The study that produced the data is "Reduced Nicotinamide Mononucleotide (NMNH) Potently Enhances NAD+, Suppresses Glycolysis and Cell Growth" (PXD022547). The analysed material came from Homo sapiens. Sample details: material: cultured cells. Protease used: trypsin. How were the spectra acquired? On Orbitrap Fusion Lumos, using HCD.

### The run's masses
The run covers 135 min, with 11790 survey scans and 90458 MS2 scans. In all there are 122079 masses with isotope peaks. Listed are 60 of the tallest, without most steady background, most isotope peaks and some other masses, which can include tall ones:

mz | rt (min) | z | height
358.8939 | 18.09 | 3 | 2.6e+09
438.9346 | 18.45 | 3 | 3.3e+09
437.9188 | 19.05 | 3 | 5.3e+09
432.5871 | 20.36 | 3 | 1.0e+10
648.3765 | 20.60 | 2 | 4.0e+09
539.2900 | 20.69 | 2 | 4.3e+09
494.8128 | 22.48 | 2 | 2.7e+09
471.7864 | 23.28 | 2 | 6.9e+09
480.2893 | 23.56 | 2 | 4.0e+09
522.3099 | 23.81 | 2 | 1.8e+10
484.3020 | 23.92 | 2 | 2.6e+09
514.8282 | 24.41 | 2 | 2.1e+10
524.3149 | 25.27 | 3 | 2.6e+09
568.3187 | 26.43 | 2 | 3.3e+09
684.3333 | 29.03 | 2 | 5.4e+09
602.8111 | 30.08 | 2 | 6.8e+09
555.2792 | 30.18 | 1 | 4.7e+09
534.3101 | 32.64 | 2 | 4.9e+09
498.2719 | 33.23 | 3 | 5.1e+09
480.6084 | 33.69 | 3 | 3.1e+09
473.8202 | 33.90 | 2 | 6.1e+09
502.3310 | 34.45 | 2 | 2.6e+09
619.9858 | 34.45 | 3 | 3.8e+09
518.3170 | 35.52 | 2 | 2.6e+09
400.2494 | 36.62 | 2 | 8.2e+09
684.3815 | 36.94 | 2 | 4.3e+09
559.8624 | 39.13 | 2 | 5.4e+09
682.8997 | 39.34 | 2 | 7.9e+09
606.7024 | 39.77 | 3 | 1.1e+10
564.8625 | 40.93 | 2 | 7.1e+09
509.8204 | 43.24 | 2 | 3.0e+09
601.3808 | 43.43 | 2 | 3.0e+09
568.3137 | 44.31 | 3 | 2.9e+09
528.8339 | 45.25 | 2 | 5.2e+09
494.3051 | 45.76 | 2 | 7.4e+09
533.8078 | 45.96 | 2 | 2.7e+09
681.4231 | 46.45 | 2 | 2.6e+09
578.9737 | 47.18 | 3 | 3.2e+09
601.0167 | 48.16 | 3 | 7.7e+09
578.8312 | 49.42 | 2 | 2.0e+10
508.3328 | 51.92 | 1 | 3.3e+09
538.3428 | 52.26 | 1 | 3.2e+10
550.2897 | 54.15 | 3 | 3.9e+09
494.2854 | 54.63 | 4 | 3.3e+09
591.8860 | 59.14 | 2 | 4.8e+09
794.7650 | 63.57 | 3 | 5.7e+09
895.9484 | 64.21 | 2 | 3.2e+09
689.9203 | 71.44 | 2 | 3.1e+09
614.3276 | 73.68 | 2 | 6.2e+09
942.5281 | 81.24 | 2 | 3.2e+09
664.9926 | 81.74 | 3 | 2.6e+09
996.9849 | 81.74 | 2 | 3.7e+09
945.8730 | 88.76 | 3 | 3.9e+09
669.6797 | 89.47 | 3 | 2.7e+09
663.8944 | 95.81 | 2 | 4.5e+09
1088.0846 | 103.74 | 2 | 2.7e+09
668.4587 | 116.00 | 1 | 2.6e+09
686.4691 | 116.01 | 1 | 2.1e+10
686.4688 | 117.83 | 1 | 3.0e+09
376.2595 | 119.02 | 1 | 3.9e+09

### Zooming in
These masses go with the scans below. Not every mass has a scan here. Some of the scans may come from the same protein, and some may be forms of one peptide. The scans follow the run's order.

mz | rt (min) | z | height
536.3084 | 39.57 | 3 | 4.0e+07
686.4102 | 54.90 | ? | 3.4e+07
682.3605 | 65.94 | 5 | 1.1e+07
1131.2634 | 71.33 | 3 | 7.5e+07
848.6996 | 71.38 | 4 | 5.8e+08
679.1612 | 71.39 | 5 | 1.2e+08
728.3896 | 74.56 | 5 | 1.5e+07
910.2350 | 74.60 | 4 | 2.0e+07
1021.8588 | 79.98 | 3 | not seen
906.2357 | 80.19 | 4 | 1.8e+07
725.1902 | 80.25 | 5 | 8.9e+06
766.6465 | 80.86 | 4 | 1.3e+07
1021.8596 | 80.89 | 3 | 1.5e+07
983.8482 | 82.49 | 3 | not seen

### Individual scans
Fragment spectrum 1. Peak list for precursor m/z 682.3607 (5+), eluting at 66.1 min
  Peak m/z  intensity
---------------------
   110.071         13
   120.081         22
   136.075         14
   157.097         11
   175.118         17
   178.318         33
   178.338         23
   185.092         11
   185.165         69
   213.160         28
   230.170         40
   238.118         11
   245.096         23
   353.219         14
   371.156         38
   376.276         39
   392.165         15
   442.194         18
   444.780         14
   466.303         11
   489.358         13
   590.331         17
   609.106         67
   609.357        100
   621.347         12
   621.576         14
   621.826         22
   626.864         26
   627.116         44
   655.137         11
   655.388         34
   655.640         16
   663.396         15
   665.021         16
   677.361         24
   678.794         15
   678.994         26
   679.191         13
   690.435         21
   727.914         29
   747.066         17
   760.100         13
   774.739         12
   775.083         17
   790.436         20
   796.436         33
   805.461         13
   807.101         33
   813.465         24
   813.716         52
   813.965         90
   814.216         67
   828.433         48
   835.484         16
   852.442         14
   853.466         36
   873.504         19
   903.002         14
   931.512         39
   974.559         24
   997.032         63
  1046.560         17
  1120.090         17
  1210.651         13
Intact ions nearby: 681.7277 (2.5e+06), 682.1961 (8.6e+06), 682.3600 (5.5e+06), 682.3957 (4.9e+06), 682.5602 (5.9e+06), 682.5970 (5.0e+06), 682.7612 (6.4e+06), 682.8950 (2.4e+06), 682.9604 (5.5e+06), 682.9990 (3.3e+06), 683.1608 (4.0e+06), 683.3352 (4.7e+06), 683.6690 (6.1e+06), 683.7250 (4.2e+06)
Matched peaks: y1+ +K(tmt) = 376.276 | y2+ +L = 489.358 | y4+ +NS = 690.435 | y5+ +D = 805.461 | y7++ +K(tmt)Y = 663.396 | y8++ +E = 727.914 | y9++ +H = 796.436 | y10++ +N = 853.466 | y11++ +V = 903.002 | y12++ +G = 931.512 | y12+++ = 621.347 | y13++ +M = 997.032 | y13+++ = 665.021 | y14++ +V = 1046.560 | y15++ +F = 1120.090 | y15+++ = 747.066 | y17+++ +PM(ox) = 828.433 | b2+ +VI = 213.160 | b5-H2O+ = 466.303 | a2+ = 185.165 | int PSAD = 371.156 | int PM(ox)F = 392.165 | int PSADA = 442.194 | Imm-H = 110.071 | Imm-F = 120.081 | Imm-Y = 136.075 | intact tag = 230.170
Possible identities: {"VIISAPSADAPM(ox)FVMGVNHEK(tmt)YDNSLK(tmt)": "95%"}
Source protein: Glyceraldehyde-3-phosphate dehydrogenase (GAPDH, P04406)

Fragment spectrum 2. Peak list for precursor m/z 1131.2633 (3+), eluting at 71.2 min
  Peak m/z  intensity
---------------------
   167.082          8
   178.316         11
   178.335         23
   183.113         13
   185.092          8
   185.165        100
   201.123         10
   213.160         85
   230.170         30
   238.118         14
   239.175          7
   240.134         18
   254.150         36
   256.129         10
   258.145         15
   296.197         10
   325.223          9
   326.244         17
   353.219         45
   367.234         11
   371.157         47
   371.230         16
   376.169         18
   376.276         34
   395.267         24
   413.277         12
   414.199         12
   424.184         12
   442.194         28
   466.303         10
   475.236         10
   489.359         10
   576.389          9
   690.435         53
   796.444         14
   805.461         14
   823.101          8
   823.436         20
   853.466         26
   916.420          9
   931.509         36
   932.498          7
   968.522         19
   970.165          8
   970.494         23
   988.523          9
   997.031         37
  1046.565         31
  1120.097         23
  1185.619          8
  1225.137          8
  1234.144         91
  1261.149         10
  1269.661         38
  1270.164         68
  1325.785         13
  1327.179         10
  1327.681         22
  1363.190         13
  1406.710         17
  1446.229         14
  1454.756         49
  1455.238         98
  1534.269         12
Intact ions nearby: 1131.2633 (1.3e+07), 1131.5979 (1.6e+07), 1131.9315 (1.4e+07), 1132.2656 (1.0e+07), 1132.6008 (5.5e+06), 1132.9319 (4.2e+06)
Against scan 1, this peptide measures about 16.00 Da lighter. Recurring here: that scan's y4+, y5+, y9++, y10++, y12++, y13++, y14++ and y15++.
Matched peaks: y1+ +K(tmt) = 376.276 | y2+ +L = 489.359 | y3+ +S = 576.389 | y4+ +N = 690.435 | y5+ +D = 805.461 | y6+ +Y = 968.522 | y7+ +K(tmt) = 1325.785 | y9++ +HE = 796.444 | y10++ +N = 853.466 | y12++ +GV = 931.509 | y13++ +M = 997.031 | y14++ +V = 1046.565 | y15++ +F = 1120.097 | y16++ +M = 1185.619 | y17++ +P = 1234.144 | y18++ +A = 1269.661 | y19++ +D = 1327.179 | b2+ +VI = 213.160 | b3+ +I = 326.244 | b4+ +S = 413.277 | y13-NH3++ = 988.523 | y17-H2O++ = 1225.137 | y18-NH3++ = 1261.149 | y22-NH3++ = 1446.229 | b4-H2O+ = 395.267 | b5-H2O+ = 466.303 | a2+ = 185.165 | int PS-H2O = 167.082 | int IS-H2O = 183.113 | int PS = 185.092 | int IS = 201.123 | int SAP-H2O = 238.118 | int SAP = 256.129 | int PSAD = 371.157 | int PMF = 376.169 | int PSADA = 442.194 | int PMFV = 475.236 | intact tag = 230.170 | y18++ isotope = 1270.164 | y19++ isotope = 1327.681
Possible identities: {"VIISAPSADAPMFVMGVNHEK(tmt)YDNSLK(tmt)": "99%"}
Source protein: Glyceraldehyde-3-phosphate dehydrogenase (GAPDH, P04406)

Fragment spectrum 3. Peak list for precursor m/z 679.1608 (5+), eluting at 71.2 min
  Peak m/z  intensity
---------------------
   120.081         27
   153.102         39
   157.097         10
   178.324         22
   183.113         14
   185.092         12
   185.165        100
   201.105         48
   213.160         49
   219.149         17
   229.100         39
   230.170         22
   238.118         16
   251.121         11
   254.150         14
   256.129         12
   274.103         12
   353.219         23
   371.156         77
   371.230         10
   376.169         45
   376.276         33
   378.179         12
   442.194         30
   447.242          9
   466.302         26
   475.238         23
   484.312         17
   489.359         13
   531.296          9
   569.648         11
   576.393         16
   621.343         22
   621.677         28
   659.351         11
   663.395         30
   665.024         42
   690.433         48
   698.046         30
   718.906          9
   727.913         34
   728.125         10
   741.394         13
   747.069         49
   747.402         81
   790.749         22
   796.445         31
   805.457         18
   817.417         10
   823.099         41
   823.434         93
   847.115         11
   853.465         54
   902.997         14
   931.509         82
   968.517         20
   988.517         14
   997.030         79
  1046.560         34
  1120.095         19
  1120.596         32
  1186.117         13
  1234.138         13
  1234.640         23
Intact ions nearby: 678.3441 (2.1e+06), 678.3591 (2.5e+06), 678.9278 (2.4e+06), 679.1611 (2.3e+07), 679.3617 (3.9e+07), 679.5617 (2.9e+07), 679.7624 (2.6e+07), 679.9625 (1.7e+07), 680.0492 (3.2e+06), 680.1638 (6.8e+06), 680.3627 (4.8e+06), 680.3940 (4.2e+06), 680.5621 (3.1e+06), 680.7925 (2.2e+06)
The same neutral mass as scan 2, in a different charge state and at about the same time. Shared peaks include scan 2's y6+, y9++, y10++, y12++, y13++, y14++, y15++ and y17++.
Matched peaks: y1+ +K(tmt) = 376.276 | y2+ +L = 489.359 | y3+ +S = 576.393 | y4+ +N = 690.433 | y5+ +D = 805.457 | y6+ +Y = 968.517 | y7++ +K(tmt) = 663.395 | y8++ +E = 727.913 | y9++ +H = 796.445 | y9+++ = 531.296 | y10++ +N = 853.465 | y11++ +V = 902.997 | y12++ +G = 931.509 | y12+++ = 621.343 | y13++ +M = 997.030 | y13+++ = 665.024 | y14++ +V = 1046.560 | y14+++ = 698.046 | y15++ +F = 1120.095 | y15+++ = 747.069 | y16+++ +M = 790.749 | y17++ +P = 1234.138 | y17+++ = 823.099 | y26^5 = 659.351 | b2+ +VI = 213.160 | b5+ +ISA = 484.312 | y8-H2O++ = 718.906 | y13-NH3++ = 988.517 | b5-H2O+ = 466.302 | a2+ = 185.165 | int GV = 157.097 | int PS = 185.092 | int PM-CO = 201.105 | int PM = 229.100 | int SAP-H2O = 238.118 | int SAP = 256.129 | int SAD = 274.103 | int PSAD = 371.156 | int PMF = 376.169 | int PSADA = 442.194 | int PMFV = 475.238 | Imm-F = 120.081 | intact tag = 230.170 | y12+++ isotope = 621.677 | y15+++ isotope = 747.402 | y17+++ isotope = 823.434 | y15++ isotope = 1120.596 | y17++ isotope = 1234.640
Possible identities: {"VIISAPSADAPMFVMGVNHEK(tmt)YDNSLK(tmt)": "99%"}
Source protein: Glyceraldehyde-3-phosphate dehydrogenase (GAPDH, P04406)

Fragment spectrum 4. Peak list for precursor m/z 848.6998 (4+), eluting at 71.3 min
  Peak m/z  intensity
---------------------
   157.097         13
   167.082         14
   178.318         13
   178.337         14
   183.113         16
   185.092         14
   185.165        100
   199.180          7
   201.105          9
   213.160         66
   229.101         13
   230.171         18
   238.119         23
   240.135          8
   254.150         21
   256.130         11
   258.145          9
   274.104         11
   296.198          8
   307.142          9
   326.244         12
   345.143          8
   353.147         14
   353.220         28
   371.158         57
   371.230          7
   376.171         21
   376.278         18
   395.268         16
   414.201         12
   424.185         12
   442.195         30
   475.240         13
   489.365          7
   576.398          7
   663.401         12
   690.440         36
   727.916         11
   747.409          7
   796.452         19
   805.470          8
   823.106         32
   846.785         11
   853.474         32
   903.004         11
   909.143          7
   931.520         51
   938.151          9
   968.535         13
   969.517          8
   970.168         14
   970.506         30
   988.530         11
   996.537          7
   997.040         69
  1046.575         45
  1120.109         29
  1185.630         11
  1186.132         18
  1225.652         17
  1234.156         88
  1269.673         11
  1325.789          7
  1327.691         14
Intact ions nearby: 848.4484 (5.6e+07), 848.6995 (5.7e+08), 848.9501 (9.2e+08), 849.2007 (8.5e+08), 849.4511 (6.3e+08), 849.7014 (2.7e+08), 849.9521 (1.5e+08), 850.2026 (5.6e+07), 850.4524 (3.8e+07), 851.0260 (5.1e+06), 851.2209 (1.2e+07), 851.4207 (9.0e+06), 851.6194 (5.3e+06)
Same neutral mass as scan 2, at another charge and at about the same time. The peaks in common include scan 2's y10++, y12++, y13++, y14++, y15++, y16++, y17++ and y18++.
Matched peaks: y1+ +K(tmt) = 376.278 | y2+ +L = 489.365 | y3+ +S = 576.398 | y4+ +N = 690.440 | y5+ +D = 805.470 | y6+ +Y = 968.535 | y7+ +K(tmt) = 1325.789 | y7++ = 663.401 | y8++ +E = 727.916 | y9++ +H = 796.452 | y10++ +N = 853.474 | y11++ +V = 903.004 | y12++ +G = 931.520 | y13++ +M = 997.040 | y14++ +V = 1046.575 | y15++ +F = 1120.109 | y16++ +M = 1185.630 | y17++ +P = 1234.156 | y17+++ = 823.106 | y18++ +A = 1269.673 | y18+++ = 846.785 | y22+++ = 970.168 | b2+ +VI = 213.160 | b3+ +I = 326.244 | y13-NH3++ = 988.530 | y17-NH3++ = 1225.652 | b4-H2O+ = 395.268 | a2+ = 185.165 | int GV = 157.097 | int PS-H2O = 167.082 | int PS = 185.092 | int PM-CO = 201.105 | int PM = 229.101 | int SAP-H2O = 238.119 | int SAP = 256.130 | int SAD = 274.104 | int SADA = 345.143 | int PSAD = 371.158 | int PMF = 376.171 | int PSADA = 442.195 | int PMFV = 475.240 | intact tag = 230.171 | y22+++ isotope = 970.506 | y16++ isotope = 1186.132
Possible identities: {"VIISAPSADAPMFVMGVNHEK(tmt)YDNSLK(tmt)": "99%"}
Source protein: Glyceraldehyde-3-phosphate dehydrogenase (GAPDH, P04406)

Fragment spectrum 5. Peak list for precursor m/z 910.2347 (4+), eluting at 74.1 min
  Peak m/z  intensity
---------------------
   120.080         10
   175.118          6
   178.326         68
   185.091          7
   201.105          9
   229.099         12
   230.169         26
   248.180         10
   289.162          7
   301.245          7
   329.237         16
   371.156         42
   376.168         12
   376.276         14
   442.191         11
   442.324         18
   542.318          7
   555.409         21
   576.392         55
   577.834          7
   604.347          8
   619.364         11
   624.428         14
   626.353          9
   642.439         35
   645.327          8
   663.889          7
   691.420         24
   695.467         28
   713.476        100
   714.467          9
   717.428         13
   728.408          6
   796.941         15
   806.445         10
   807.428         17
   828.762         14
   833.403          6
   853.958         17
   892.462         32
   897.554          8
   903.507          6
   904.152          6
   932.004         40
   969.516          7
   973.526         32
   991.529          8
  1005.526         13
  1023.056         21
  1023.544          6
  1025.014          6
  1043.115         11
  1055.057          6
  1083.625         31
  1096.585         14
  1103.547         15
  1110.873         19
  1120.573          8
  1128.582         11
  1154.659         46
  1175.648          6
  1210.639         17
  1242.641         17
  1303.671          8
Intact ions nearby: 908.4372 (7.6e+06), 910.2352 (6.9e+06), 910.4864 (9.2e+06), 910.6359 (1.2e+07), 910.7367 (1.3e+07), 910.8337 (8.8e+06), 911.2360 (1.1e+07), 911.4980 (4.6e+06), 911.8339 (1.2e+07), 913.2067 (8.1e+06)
Matched peaks: y1+ +K(tmt) = 376.276 | y3+ +SL = 576.392 | y4+ +N(deam) = 691.420 | y5+ +D = 806.445 | y6+ +Y = 969.516 | y7++ +K(tmt) = 663.889 | y8++ +E = 728.408 | y9++ +H = 796.941 | y10++ +N = 853.958 | y12++ +GV = 932.004 | y13++ +M(ox) = 1005.526 | y14++ +V = 1055.057 | y15++ +F = 1128.582 | y17++ +PM = 1242.641 | y17+++ = 828.762 | b1+ +(tmt)-V = 329.237 | b2+ +I = 442.324 | b3+ +I = 555.409 | b4+ +S = 642.439 | b5+ +A = 713.476 | b7+ +PS = 897.554 | b9+ +AD = 1083.625 | b10+ +A = 1154.659 | y13-CH4SO++ = 973.526 | y14-CH4SO++ = 1023.056 | y15-CH4SO++ = 1096.585 | y17-CH4SO++ = 1210.639 | b4-H2O+ = 624.428 | b5-H2O+ = 695.467 | a1+ = 301.245 | int PS = 185.091 | int PM-CO = 201.105 | int PM = 229.099 | int PSAD = 371.156 | int PMF = 376.168 | int PSADA = 442.191 | Imm-F = 120.080 | intact tag = 230.169
Possible identities: {"(tmt)-VIISAPSADAPMFVM(ox)GVNHEK(tmt)YDN(deam)SLK(tmt)": "98%"}
Source protein: Glyceraldehyde-3-phosphate dehydrogenase (GAPDH, P04406)

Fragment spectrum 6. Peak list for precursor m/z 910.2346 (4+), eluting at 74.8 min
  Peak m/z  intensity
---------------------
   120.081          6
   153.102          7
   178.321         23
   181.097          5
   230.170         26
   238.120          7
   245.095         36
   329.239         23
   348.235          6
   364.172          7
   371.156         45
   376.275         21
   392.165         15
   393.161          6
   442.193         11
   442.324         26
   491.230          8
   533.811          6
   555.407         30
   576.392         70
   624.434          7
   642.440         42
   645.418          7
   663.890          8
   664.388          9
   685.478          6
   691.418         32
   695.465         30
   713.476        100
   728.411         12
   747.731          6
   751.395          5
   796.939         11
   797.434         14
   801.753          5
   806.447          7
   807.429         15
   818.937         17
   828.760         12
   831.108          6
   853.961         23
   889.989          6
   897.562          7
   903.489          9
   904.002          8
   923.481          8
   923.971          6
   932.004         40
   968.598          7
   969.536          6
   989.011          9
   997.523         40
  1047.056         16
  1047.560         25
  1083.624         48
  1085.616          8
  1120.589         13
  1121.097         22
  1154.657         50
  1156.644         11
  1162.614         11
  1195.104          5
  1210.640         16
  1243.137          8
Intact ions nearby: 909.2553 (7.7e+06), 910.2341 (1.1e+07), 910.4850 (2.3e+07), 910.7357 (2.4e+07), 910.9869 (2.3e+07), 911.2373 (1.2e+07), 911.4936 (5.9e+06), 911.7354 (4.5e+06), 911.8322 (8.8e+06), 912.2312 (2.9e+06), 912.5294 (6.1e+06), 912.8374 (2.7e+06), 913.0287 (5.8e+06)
The same precursor as scan 5. A modification may sit on another residue here, which would move the fragments between the two sites. The peaks in common include scan 5's y4+, y5+, y7++, y8++, y9++, y10++, y12++ and y17+++.
Matched peaks: y1+ +K(tmt) = 376.275 | y3+ +SL = 576.392 | y4+ +N(deam) = 691.418 | y5+ +D = 806.447 | y7++ +K(tmt)Y = 663.890 | y8++ +E = 728.411 | y9++ +H = 796.939 | y10++ +N = 853.961 | y11++ +V = 903.489 | y12++ +G = 932.004 | y13++ +M = 997.523 | y14++ +V = 1047.056 | y15++ +F = 1120.589 | y17+++ +PM(ox) = 828.760 | b1+ +(tmt)-V = 329.239 | b2+ +I = 442.324 | b3+ +I = 555.407 | b4+ +S = 642.440 | b5+ +A = 713.476 | b7+ +PS = 897.562 | b8+ +A = 968.598 | b9+ +D = 1083.624 | b10+ +A = 1154.657 | y13-NH3++ = 989.011 | b4-H2O+ = 624.434 | b5-H2O+ = 695.465 | a5+ = 685.478 | int PM(ox) = 245.095 | int PSAD = 371.156 | int PM(ox)F = 392.165 | int PSADA = 442.193 | int PM(ox)FV = 491.230 | Imm-F = 120.081 | intact tag = 230.170 | y7++ isotope = 664.388 | y9++ isotope = 797.434 | y14++ isotope = 1047.560 | y15++ isotope = 1121.097
Possible identities: {"(tmt)-VIISAPSADAPM(ox)FVMGVNHEK(tmt)YDN(deam)SLK(tmt)": "95%"}
Source protein: Glyceraldehyde-3-phosphate dehydrogenase (GAPDH, P04406)

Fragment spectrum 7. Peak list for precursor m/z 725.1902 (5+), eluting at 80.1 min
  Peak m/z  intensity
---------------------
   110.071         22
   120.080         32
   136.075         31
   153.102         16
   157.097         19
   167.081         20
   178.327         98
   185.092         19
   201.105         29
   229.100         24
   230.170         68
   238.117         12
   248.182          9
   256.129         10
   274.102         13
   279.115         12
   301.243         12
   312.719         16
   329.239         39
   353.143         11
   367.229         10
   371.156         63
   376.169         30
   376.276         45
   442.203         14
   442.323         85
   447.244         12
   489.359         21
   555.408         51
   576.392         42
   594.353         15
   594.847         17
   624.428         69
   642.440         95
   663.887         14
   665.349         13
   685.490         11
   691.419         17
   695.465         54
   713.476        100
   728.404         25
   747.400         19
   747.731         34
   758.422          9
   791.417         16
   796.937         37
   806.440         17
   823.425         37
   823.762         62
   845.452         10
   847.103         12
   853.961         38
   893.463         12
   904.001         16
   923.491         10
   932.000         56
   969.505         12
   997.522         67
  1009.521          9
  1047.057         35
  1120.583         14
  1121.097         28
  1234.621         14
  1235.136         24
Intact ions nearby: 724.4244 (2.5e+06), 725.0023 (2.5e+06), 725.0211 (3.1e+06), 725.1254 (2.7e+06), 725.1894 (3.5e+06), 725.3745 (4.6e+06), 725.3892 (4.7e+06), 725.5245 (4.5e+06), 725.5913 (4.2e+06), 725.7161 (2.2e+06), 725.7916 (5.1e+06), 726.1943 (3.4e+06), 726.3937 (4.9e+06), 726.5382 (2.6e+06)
Relative to scan 6, the neutral mass is about 15.99 Da lighter. Shared peaks include that scan's y7++, y8++, y9++, y10++, y12++, y13++, y14++ and y15++. Moved by the same mass, divided by the ion's charge: scan 6's y17+++ to 823.425.
Matched peaks: y1+ +K(tmt) = 376.276 | y2+ +L = 489.359 | y3+ +S = 576.392 | y4+ +N(deam) = 691.419 | y5+ +D = 806.440 | y6+ +Y = 969.505 | y7++ +K(tmt) = 663.887 | y8++ +E = 728.404 | y9++ +H = 796.937 | y10++ +N = 853.961 | y12++ +GV = 932.000 | y13++ +M = 997.522 | y13+++ = 665.349 | y14++ +V = 1047.057 | y15++ +F = 1120.583 | y15+++ = 747.400 | y17++ +PM = 1234.621 | y17+++ = 823.425 | y18+++ +A = 847.103 | b1+ +(tmt)-V = 329.239 | b2+ +I = 442.323 | b3+ +I = 555.408 | b4+ +S = 642.440 | b5+ +A = 713.476 | y10-NH3++ = 845.452 | y12-NH3++ = 923.491 | b4-H2O+ = 624.428 | b5-H2O+ = 695.465 | a1+ = 301.243 | int GV = 157.097 | int PS-H2O = 167.081 | int PS = 185.092 | int PM-CO = 201.105 | int PM = 229.100 | int SAP-H2O = 238.117 | int SAP = 256.129 | int SAD = 274.102 | int MF = 279.115 | int PSAD = 371.156 | int PMF = 376.169 | Imm-H = 110.071 | Imm-F = 120.080 | Imm-Y = 136.075 | intact tag = 230.170 | y15+++ isotope = 747.731 | y17+++ isotope = 823.762
Possible identities: {"(tmt)-VIISAPSADAPMFVMGVNHEK(tmt)YDN(deam)SLK(tmt)": "99%"}
Source protein: Glyceraldehyde-3-phosphate dehydrogenase (GAPDH, P04406)

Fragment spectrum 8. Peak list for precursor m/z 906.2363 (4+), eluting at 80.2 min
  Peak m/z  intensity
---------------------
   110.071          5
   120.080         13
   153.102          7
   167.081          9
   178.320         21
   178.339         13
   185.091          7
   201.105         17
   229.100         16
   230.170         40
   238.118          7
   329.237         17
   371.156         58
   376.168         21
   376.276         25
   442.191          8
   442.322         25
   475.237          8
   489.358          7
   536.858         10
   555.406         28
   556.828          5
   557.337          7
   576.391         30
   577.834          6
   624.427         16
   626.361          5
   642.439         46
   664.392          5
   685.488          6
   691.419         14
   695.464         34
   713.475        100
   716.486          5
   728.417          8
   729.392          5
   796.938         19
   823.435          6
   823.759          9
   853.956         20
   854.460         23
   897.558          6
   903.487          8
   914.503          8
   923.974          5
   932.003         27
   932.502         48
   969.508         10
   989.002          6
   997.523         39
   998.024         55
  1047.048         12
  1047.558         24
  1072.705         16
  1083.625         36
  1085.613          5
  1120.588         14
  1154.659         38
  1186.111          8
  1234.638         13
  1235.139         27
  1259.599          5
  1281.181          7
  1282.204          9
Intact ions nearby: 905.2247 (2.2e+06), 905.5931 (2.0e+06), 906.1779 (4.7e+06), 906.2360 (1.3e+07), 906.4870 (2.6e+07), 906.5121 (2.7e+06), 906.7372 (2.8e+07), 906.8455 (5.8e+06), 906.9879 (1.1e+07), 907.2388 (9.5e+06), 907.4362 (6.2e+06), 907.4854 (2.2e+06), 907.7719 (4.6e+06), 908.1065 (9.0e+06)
The same neutral mass as scan 7, in a different charge state and at about the same time. Recurring here: that scan's y9++, y10++, y12++, y13++, y14++, y15++, y17++ and y17+++.
Matched peaks: y1+ +K(tmt) = 376.276 | y2+ +L = 489.358 | y3+ +S = 576.391 | y4+ +N(deam) = 691.419 | y6+ +YD = 969.508 | y9++ +HEK(tmt) = 796.938 | y10++ +N = 853.956 | y11++ +V = 903.487 | y12++ +G = 932.003 | y13++ +M = 997.523 | y14++ +V = 1047.048 | y15++ +F = 1120.588 | y16++ +M = 1186.111 | y17++ +P = 1234.638 | y17+++ = 823.435 | b1+ +(tmt)-V = 329.237 | b2+ +I = 442.322 | b3+ +I = 555.406 | b4+ +S = 642.439 | b5+ +A = 713.475 | b7+ +PS = 897.558 | b9+ +AD = 1083.625 | b10+ +A = 1154.659 | y13-NH3++ = 989.002 | b4-H2O+ = 624.427 | b5-H2O+ = 695.464 | int PS-H2O = 167.081 | int PS = 185.091 | int PM-CO = 201.105 | int PM = 229.100 | int PSAD = 371.156 | int PMF = 376.168 | int PSADA = 442.191 | int PMFV = 475.237 | Imm-H = 110.071 | Imm-F = 120.080 | intact tag = 230.170 | y10++ isotope = 854.460 | y12++ isotope = 932.502 | y13++ isotope = 998.024 | y14++ isotope = 1047.558 | y17++ isotope = 1235.139
Possible identities: {"(tmt)-VIISAPSADAPMFVMGVNHEK(tmt)YDN(deam)SLK(tmt)": "99%"}
Source protein: Glyceraldehyde-3-phosphate dehydrogenase (GAPDH, P04406)

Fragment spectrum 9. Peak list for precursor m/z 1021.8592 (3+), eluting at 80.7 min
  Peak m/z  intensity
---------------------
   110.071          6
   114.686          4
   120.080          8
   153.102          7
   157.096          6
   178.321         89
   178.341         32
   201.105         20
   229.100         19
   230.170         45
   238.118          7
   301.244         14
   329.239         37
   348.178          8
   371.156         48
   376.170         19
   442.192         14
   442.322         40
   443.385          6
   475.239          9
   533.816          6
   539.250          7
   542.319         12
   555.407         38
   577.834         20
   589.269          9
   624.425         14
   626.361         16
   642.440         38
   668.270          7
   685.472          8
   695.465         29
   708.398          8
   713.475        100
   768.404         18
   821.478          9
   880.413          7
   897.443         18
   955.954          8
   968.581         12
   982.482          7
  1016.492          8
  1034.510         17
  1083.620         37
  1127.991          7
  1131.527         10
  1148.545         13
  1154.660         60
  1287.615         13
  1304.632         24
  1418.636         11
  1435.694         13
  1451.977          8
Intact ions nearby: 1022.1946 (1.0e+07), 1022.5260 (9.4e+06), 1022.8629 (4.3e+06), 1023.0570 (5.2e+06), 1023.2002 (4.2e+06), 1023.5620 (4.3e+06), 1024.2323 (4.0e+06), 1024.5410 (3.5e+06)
Relative to scan 7, this peptide measures about 558.36 Da lighter. The peaks in common include scan 7's b1+, b2+, b3+, b4+ and b5+.
Matched peaks: y4+ = 768.404 | y5+ +E = 897.443 | y6+ +H = 1034.510 | y7+ +N = 1148.545 | y9+ +GV = 1304.632 | y10+ +M = 1435.694 | b1+ +(tmt)-V = 329.239 | b2+ +I = 442.322 | b3+ +I = 555.407 | b4+ +S = 642.440 | b5+ +A = 713.475 | b8+ +PSA = 968.581 | b9+ +D = 1083.620 | b10+ +A = 1154.660 | y5-NH3+ = 880.413 | y6-H2O+ = 1016.492 | y7-NH3+ = 1131.527 | y9-NH3+ = 1287.615 | y10-NH3+ = 1418.636 | y15-NH3++ = 982.482 | b4-H2O+ = 624.425 | b5-H2O+ = 695.465 | a1+ = 301.244 | int GV = 157.096 | int PM-CO = 201.105 | int PM = 229.100 | int PSAD = 371.156 | int PMF = 376.170 | int PSADA = 442.192 | int PMFV = 475.239 | Imm-H = 110.071 | Imm-F = 120.080 | intact tag = 230.170
Possible identities: {"(tmt)-VIISAPSADAPMFVMGVNHEK(tmt)YDN": "99%"}
Source protein: Glyceraldehyde-3-phosphate dehydrogenase (GAPDH, P04406)

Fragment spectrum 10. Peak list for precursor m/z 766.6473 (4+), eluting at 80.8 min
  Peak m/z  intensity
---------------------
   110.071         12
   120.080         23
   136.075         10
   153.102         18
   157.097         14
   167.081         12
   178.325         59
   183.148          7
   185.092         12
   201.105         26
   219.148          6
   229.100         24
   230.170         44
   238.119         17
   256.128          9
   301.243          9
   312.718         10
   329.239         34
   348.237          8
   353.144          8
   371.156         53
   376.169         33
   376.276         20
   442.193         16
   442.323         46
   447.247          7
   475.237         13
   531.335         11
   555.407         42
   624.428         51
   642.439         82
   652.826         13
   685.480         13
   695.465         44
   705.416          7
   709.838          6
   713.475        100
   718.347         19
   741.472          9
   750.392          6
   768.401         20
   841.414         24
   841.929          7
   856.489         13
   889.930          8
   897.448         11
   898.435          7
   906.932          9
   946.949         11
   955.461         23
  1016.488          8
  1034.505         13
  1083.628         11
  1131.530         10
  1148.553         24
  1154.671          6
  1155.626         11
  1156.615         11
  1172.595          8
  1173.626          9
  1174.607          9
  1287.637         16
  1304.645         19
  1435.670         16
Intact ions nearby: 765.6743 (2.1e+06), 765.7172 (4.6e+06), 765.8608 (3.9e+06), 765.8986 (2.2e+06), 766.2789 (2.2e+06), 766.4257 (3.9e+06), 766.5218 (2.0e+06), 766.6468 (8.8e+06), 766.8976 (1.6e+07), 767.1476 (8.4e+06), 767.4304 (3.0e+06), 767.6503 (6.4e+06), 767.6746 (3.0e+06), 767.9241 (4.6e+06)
The same neutral mass as scan 9, in a different charge state and at about the same time. Recurring here: that scan's b4+, b5+, b9+, b10+, y5+, y6+, y7+ and y9+.
Matched peaks: y5+ = 897.448 | y6+ +H = 1034.505 | y7+ +N = 1148.553 | y9+ +GV = 1304.645 | y9++ = 652.826 | y10++ +M = 718.347 | y12++ +FV = 841.414 | y13++ +M = 906.932 | y14++ +P = 955.461 | b1+ +(tmt)-V = 329.239 | b2+ +I = 442.323 | b3+ +I = 555.407 | b4+ +S = 642.439 | b5+ +A = 713.475 | b9+ = 1083.628 | b10+ +A = 1154.671 | y4-H2O+ = 750.392 | y7-NH3+ = 1131.530 | y10-NH3++ = 709.838 | y14-NH3++ = 946.949 | b4-H2O+ = 624.428 | b5-H2O+ = 695.465 | a1+ = 301.243 | a5+ = 685.480 | int GV = 157.097 | int PS-H2O = 167.081 | int PS = 185.092 | int PM-CO = 201.105 | int PM = 229.100 | int SAP-H2O = 238.119 | int SAP = 256.128 | int PSAD = 371.156 | int PMF = 376.169 | int PSADA = 442.193 | int PMFV = 475.237 | Imm-H = 110.071 | Imm-F = 120.080 | Imm-Y = 136.075 | intact tag = 230.170
Possible identities: {"(tmt)-VIISAPSADAPMFVMGVNHEK(tmt)YDN": "99%"}
Source protein: Glyceraldehyde-3-phosphate dehydrogenase (GAPDH, P04406)

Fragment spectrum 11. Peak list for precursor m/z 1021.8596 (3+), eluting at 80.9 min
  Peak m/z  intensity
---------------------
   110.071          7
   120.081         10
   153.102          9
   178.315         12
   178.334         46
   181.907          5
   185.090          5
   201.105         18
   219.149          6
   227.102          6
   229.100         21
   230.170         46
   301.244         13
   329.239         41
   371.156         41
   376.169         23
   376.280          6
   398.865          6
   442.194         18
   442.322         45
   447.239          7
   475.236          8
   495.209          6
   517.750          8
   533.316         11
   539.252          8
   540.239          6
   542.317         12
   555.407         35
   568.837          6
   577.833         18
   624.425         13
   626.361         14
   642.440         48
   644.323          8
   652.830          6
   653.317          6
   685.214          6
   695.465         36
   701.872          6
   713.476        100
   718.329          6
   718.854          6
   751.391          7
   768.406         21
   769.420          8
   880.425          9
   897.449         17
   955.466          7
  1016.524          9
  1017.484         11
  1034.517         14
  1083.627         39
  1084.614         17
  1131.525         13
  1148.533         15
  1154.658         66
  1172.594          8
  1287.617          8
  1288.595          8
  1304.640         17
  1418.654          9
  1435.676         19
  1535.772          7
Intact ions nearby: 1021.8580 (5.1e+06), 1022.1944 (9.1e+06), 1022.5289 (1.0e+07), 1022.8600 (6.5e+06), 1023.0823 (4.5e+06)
The same precursor as scan 9 and at about the same time. The peaks in common include that scan's b9+, b10+, y4+, y5+, y6+, y7+, y9+ and y10+.
Matched peaks: y4+ = 768.406 | y5+ +E = 897.449 | y6+ +H = 1034.517 | y6++ = 517.750 | y7+ +N = 1148.533 | y9+ +GV = 1304.640 | y9++ = 652.830 | y10+ +M = 1435.676 | y14++ = 955.466 | b1+ +(tmt)-V = 329.239 | b2+ +I = 442.322 | b3+ +I = 555.407 | b4+ +S = 642.440 | b5+ +A = 713.476 | b9+ = 1083.627 | b10+ +A = 1154.658 | y4-NH3+ = 751.391 | y5-NH3+ = 880.425 | y6-NH3+ = 1017.484 | y7-NH3+ = 1131.525 | y9-NH3+ = 1287.617 | y9-NH3++ = 644.323 | y10-NH3+ = 1418.654 | b4-H2O+ = 624.425 | b5-H2O+ = 695.465 | a1+ = 301.244 | int PS = 185.090 | int PM-CO = 201.105 | int PM = 229.100 | int PSAD = 371.156 | int PMF = 376.169 | int PSADA = 442.194 | int PMFV = 475.236 | Imm-H = 110.071 | Imm-F = 120.081 | intact tag = 230.170
Possible identities: {"(tmt)-VIISAPSADAPMFVMGVNHEK(tmt)YDN": "99%"}
Source protein: Glyceraldehyde-3-phosphate dehydrogenase (GAPDH, P04406)

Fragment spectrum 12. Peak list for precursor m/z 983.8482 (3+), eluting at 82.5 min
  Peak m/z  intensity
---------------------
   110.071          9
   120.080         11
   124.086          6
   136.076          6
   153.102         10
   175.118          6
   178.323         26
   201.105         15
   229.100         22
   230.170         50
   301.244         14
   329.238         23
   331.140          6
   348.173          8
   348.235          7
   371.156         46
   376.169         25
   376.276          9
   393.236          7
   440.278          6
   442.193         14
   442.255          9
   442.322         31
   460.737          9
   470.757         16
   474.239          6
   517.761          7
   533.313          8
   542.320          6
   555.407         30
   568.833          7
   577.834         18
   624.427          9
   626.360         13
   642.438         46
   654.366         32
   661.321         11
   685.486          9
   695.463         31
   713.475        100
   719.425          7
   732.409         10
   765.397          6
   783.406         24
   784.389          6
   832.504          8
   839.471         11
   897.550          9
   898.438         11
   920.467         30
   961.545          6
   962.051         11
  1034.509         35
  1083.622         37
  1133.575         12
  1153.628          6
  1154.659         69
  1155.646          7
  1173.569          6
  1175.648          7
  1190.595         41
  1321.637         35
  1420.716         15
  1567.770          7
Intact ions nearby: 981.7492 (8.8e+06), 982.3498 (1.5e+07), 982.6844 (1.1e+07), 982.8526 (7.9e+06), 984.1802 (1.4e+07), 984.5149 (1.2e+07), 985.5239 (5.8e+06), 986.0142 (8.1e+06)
Relative to scan 9, this peptide measures about 114.03 Da lighter. Recurring here: that scan's b1+, b2+, b3+, b4+, b5+, b9+ and b10+. Moved by the same mass: that scan's y4+ to 654.366 (y3+ here), y5+ to 783.406 (y4+ here), y6+ to 920.467 (y5+ here), y7+ to 1034.509 (y6+ here), y9+ to 1190.595 (y8+ here).
Matched peaks: y3+ +K(tmt)YD = 654.366 | y4+ +E = 783.406 | y5+ +H = 920.467 | y5++ = 460.737 | y6+ +N = 1034.509 | y6++ = 517.761 | y7+ +V = 1133.575 | y8+ +G = 1190.595 | y9+ +M = 1321.637 | y9++ = 661.321 | y10+ +V = 1420.716 | y11+ +F = 1567.770 | y11++ = 784.389 | y13++ +PM = 898.438 | b1+ +(tmt)-V = 329.238 | b2+ +I = 442.322 | b3+ +I = 555.407 | b4+ +S = 642.438 | b5+ +A = 713.475 | b7+ +PS = 897.550 | b9+ +AD = 1083.622 | b10+ +A = 1154.659 | y4-H2O+ = 765.397 | y8-NH3+ = 1173.569 | b4-H2O+ = 624.427 | b5-H2O+ = 695.463 | a1+ = 301.244 | int PM-CO = 201.105 | int PM = 229.100 | int PSAD = 371.156 | int PMF = 376.169 | int PSADA = 442.193 | Imm-H = 110.071 | Imm-F = 120.080 | Imm-Y = 136.076 | intact tag = 230.170
Possible identities: {"(tmt)-VIISAPSADAPMFVMGVNHEK(tmt)YD": "99%"}
Source protein: Glyceraldehyde-3-phosphate dehydrogenase (GAPDH, P04406)

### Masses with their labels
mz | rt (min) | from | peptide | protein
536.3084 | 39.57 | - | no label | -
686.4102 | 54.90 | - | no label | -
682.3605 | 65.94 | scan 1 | VIISAPSADAPM(ox)FVMGVNHEK(tmt)YDNSLK(tmt) | GAPDH
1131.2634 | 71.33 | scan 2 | VIISAPSADAPMFVMGVNHEK(tmt)YDNSLK(tmt) | GAPDH
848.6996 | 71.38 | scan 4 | VIISAPSADAPMFVMGVNHEK(tmt)YDNSLK(tmt) | GAPDH
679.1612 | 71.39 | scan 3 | VIISAPSADAPMFVMGVNHEK(tmt)YDNSLK(tmt) | GAPDH
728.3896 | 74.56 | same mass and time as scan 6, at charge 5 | (tmt)-VIISAPSADAPM(ox)FVMGVNHEK(tmt)YDN(deam)SLK(tmt) | GAPDH
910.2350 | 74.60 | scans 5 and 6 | (tmt)-VIISAPSADAPMFVM(ox)GVNHEK(tmt)YDN(deam)SLK(tmt) | GAPDH
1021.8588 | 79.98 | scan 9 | (tmt)-VIISAPSADAPMFVMGVNHEK(tmt)YDN | GAPDH
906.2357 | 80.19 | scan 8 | (tmt)-VIISAPSADAPMFVMGVNHEK(tmt)YDN(deam)SLK(tmt) | GAPDH
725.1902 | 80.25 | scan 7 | (tmt)-VIISAPSADAPMFVMGVNHEK(tmt)YDN(deam)SLK(tmt) | GAPDH
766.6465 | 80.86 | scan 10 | (tmt)-VIISAPSADAPMFVMGVNHEK(tmt)YDN | GAPDH
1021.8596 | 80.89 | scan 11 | (tmt)-VIISAPSADAPMFVMGVNHEK(tmt)YDN | GAPDH
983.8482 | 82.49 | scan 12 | (tmt)-VIISAPSADAPMFVMGVNHEK(tmt)YD | GAPDH

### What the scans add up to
- Scans 1, 2, 3, 4, 5, 6, 7, 8, 9, 10, 11 and 12: 3 peptides of Glyceraldehyde-3-phosphate dehydrogenase (GAPDH, P04406). These scans cover residues 119-145 of its 335 residues.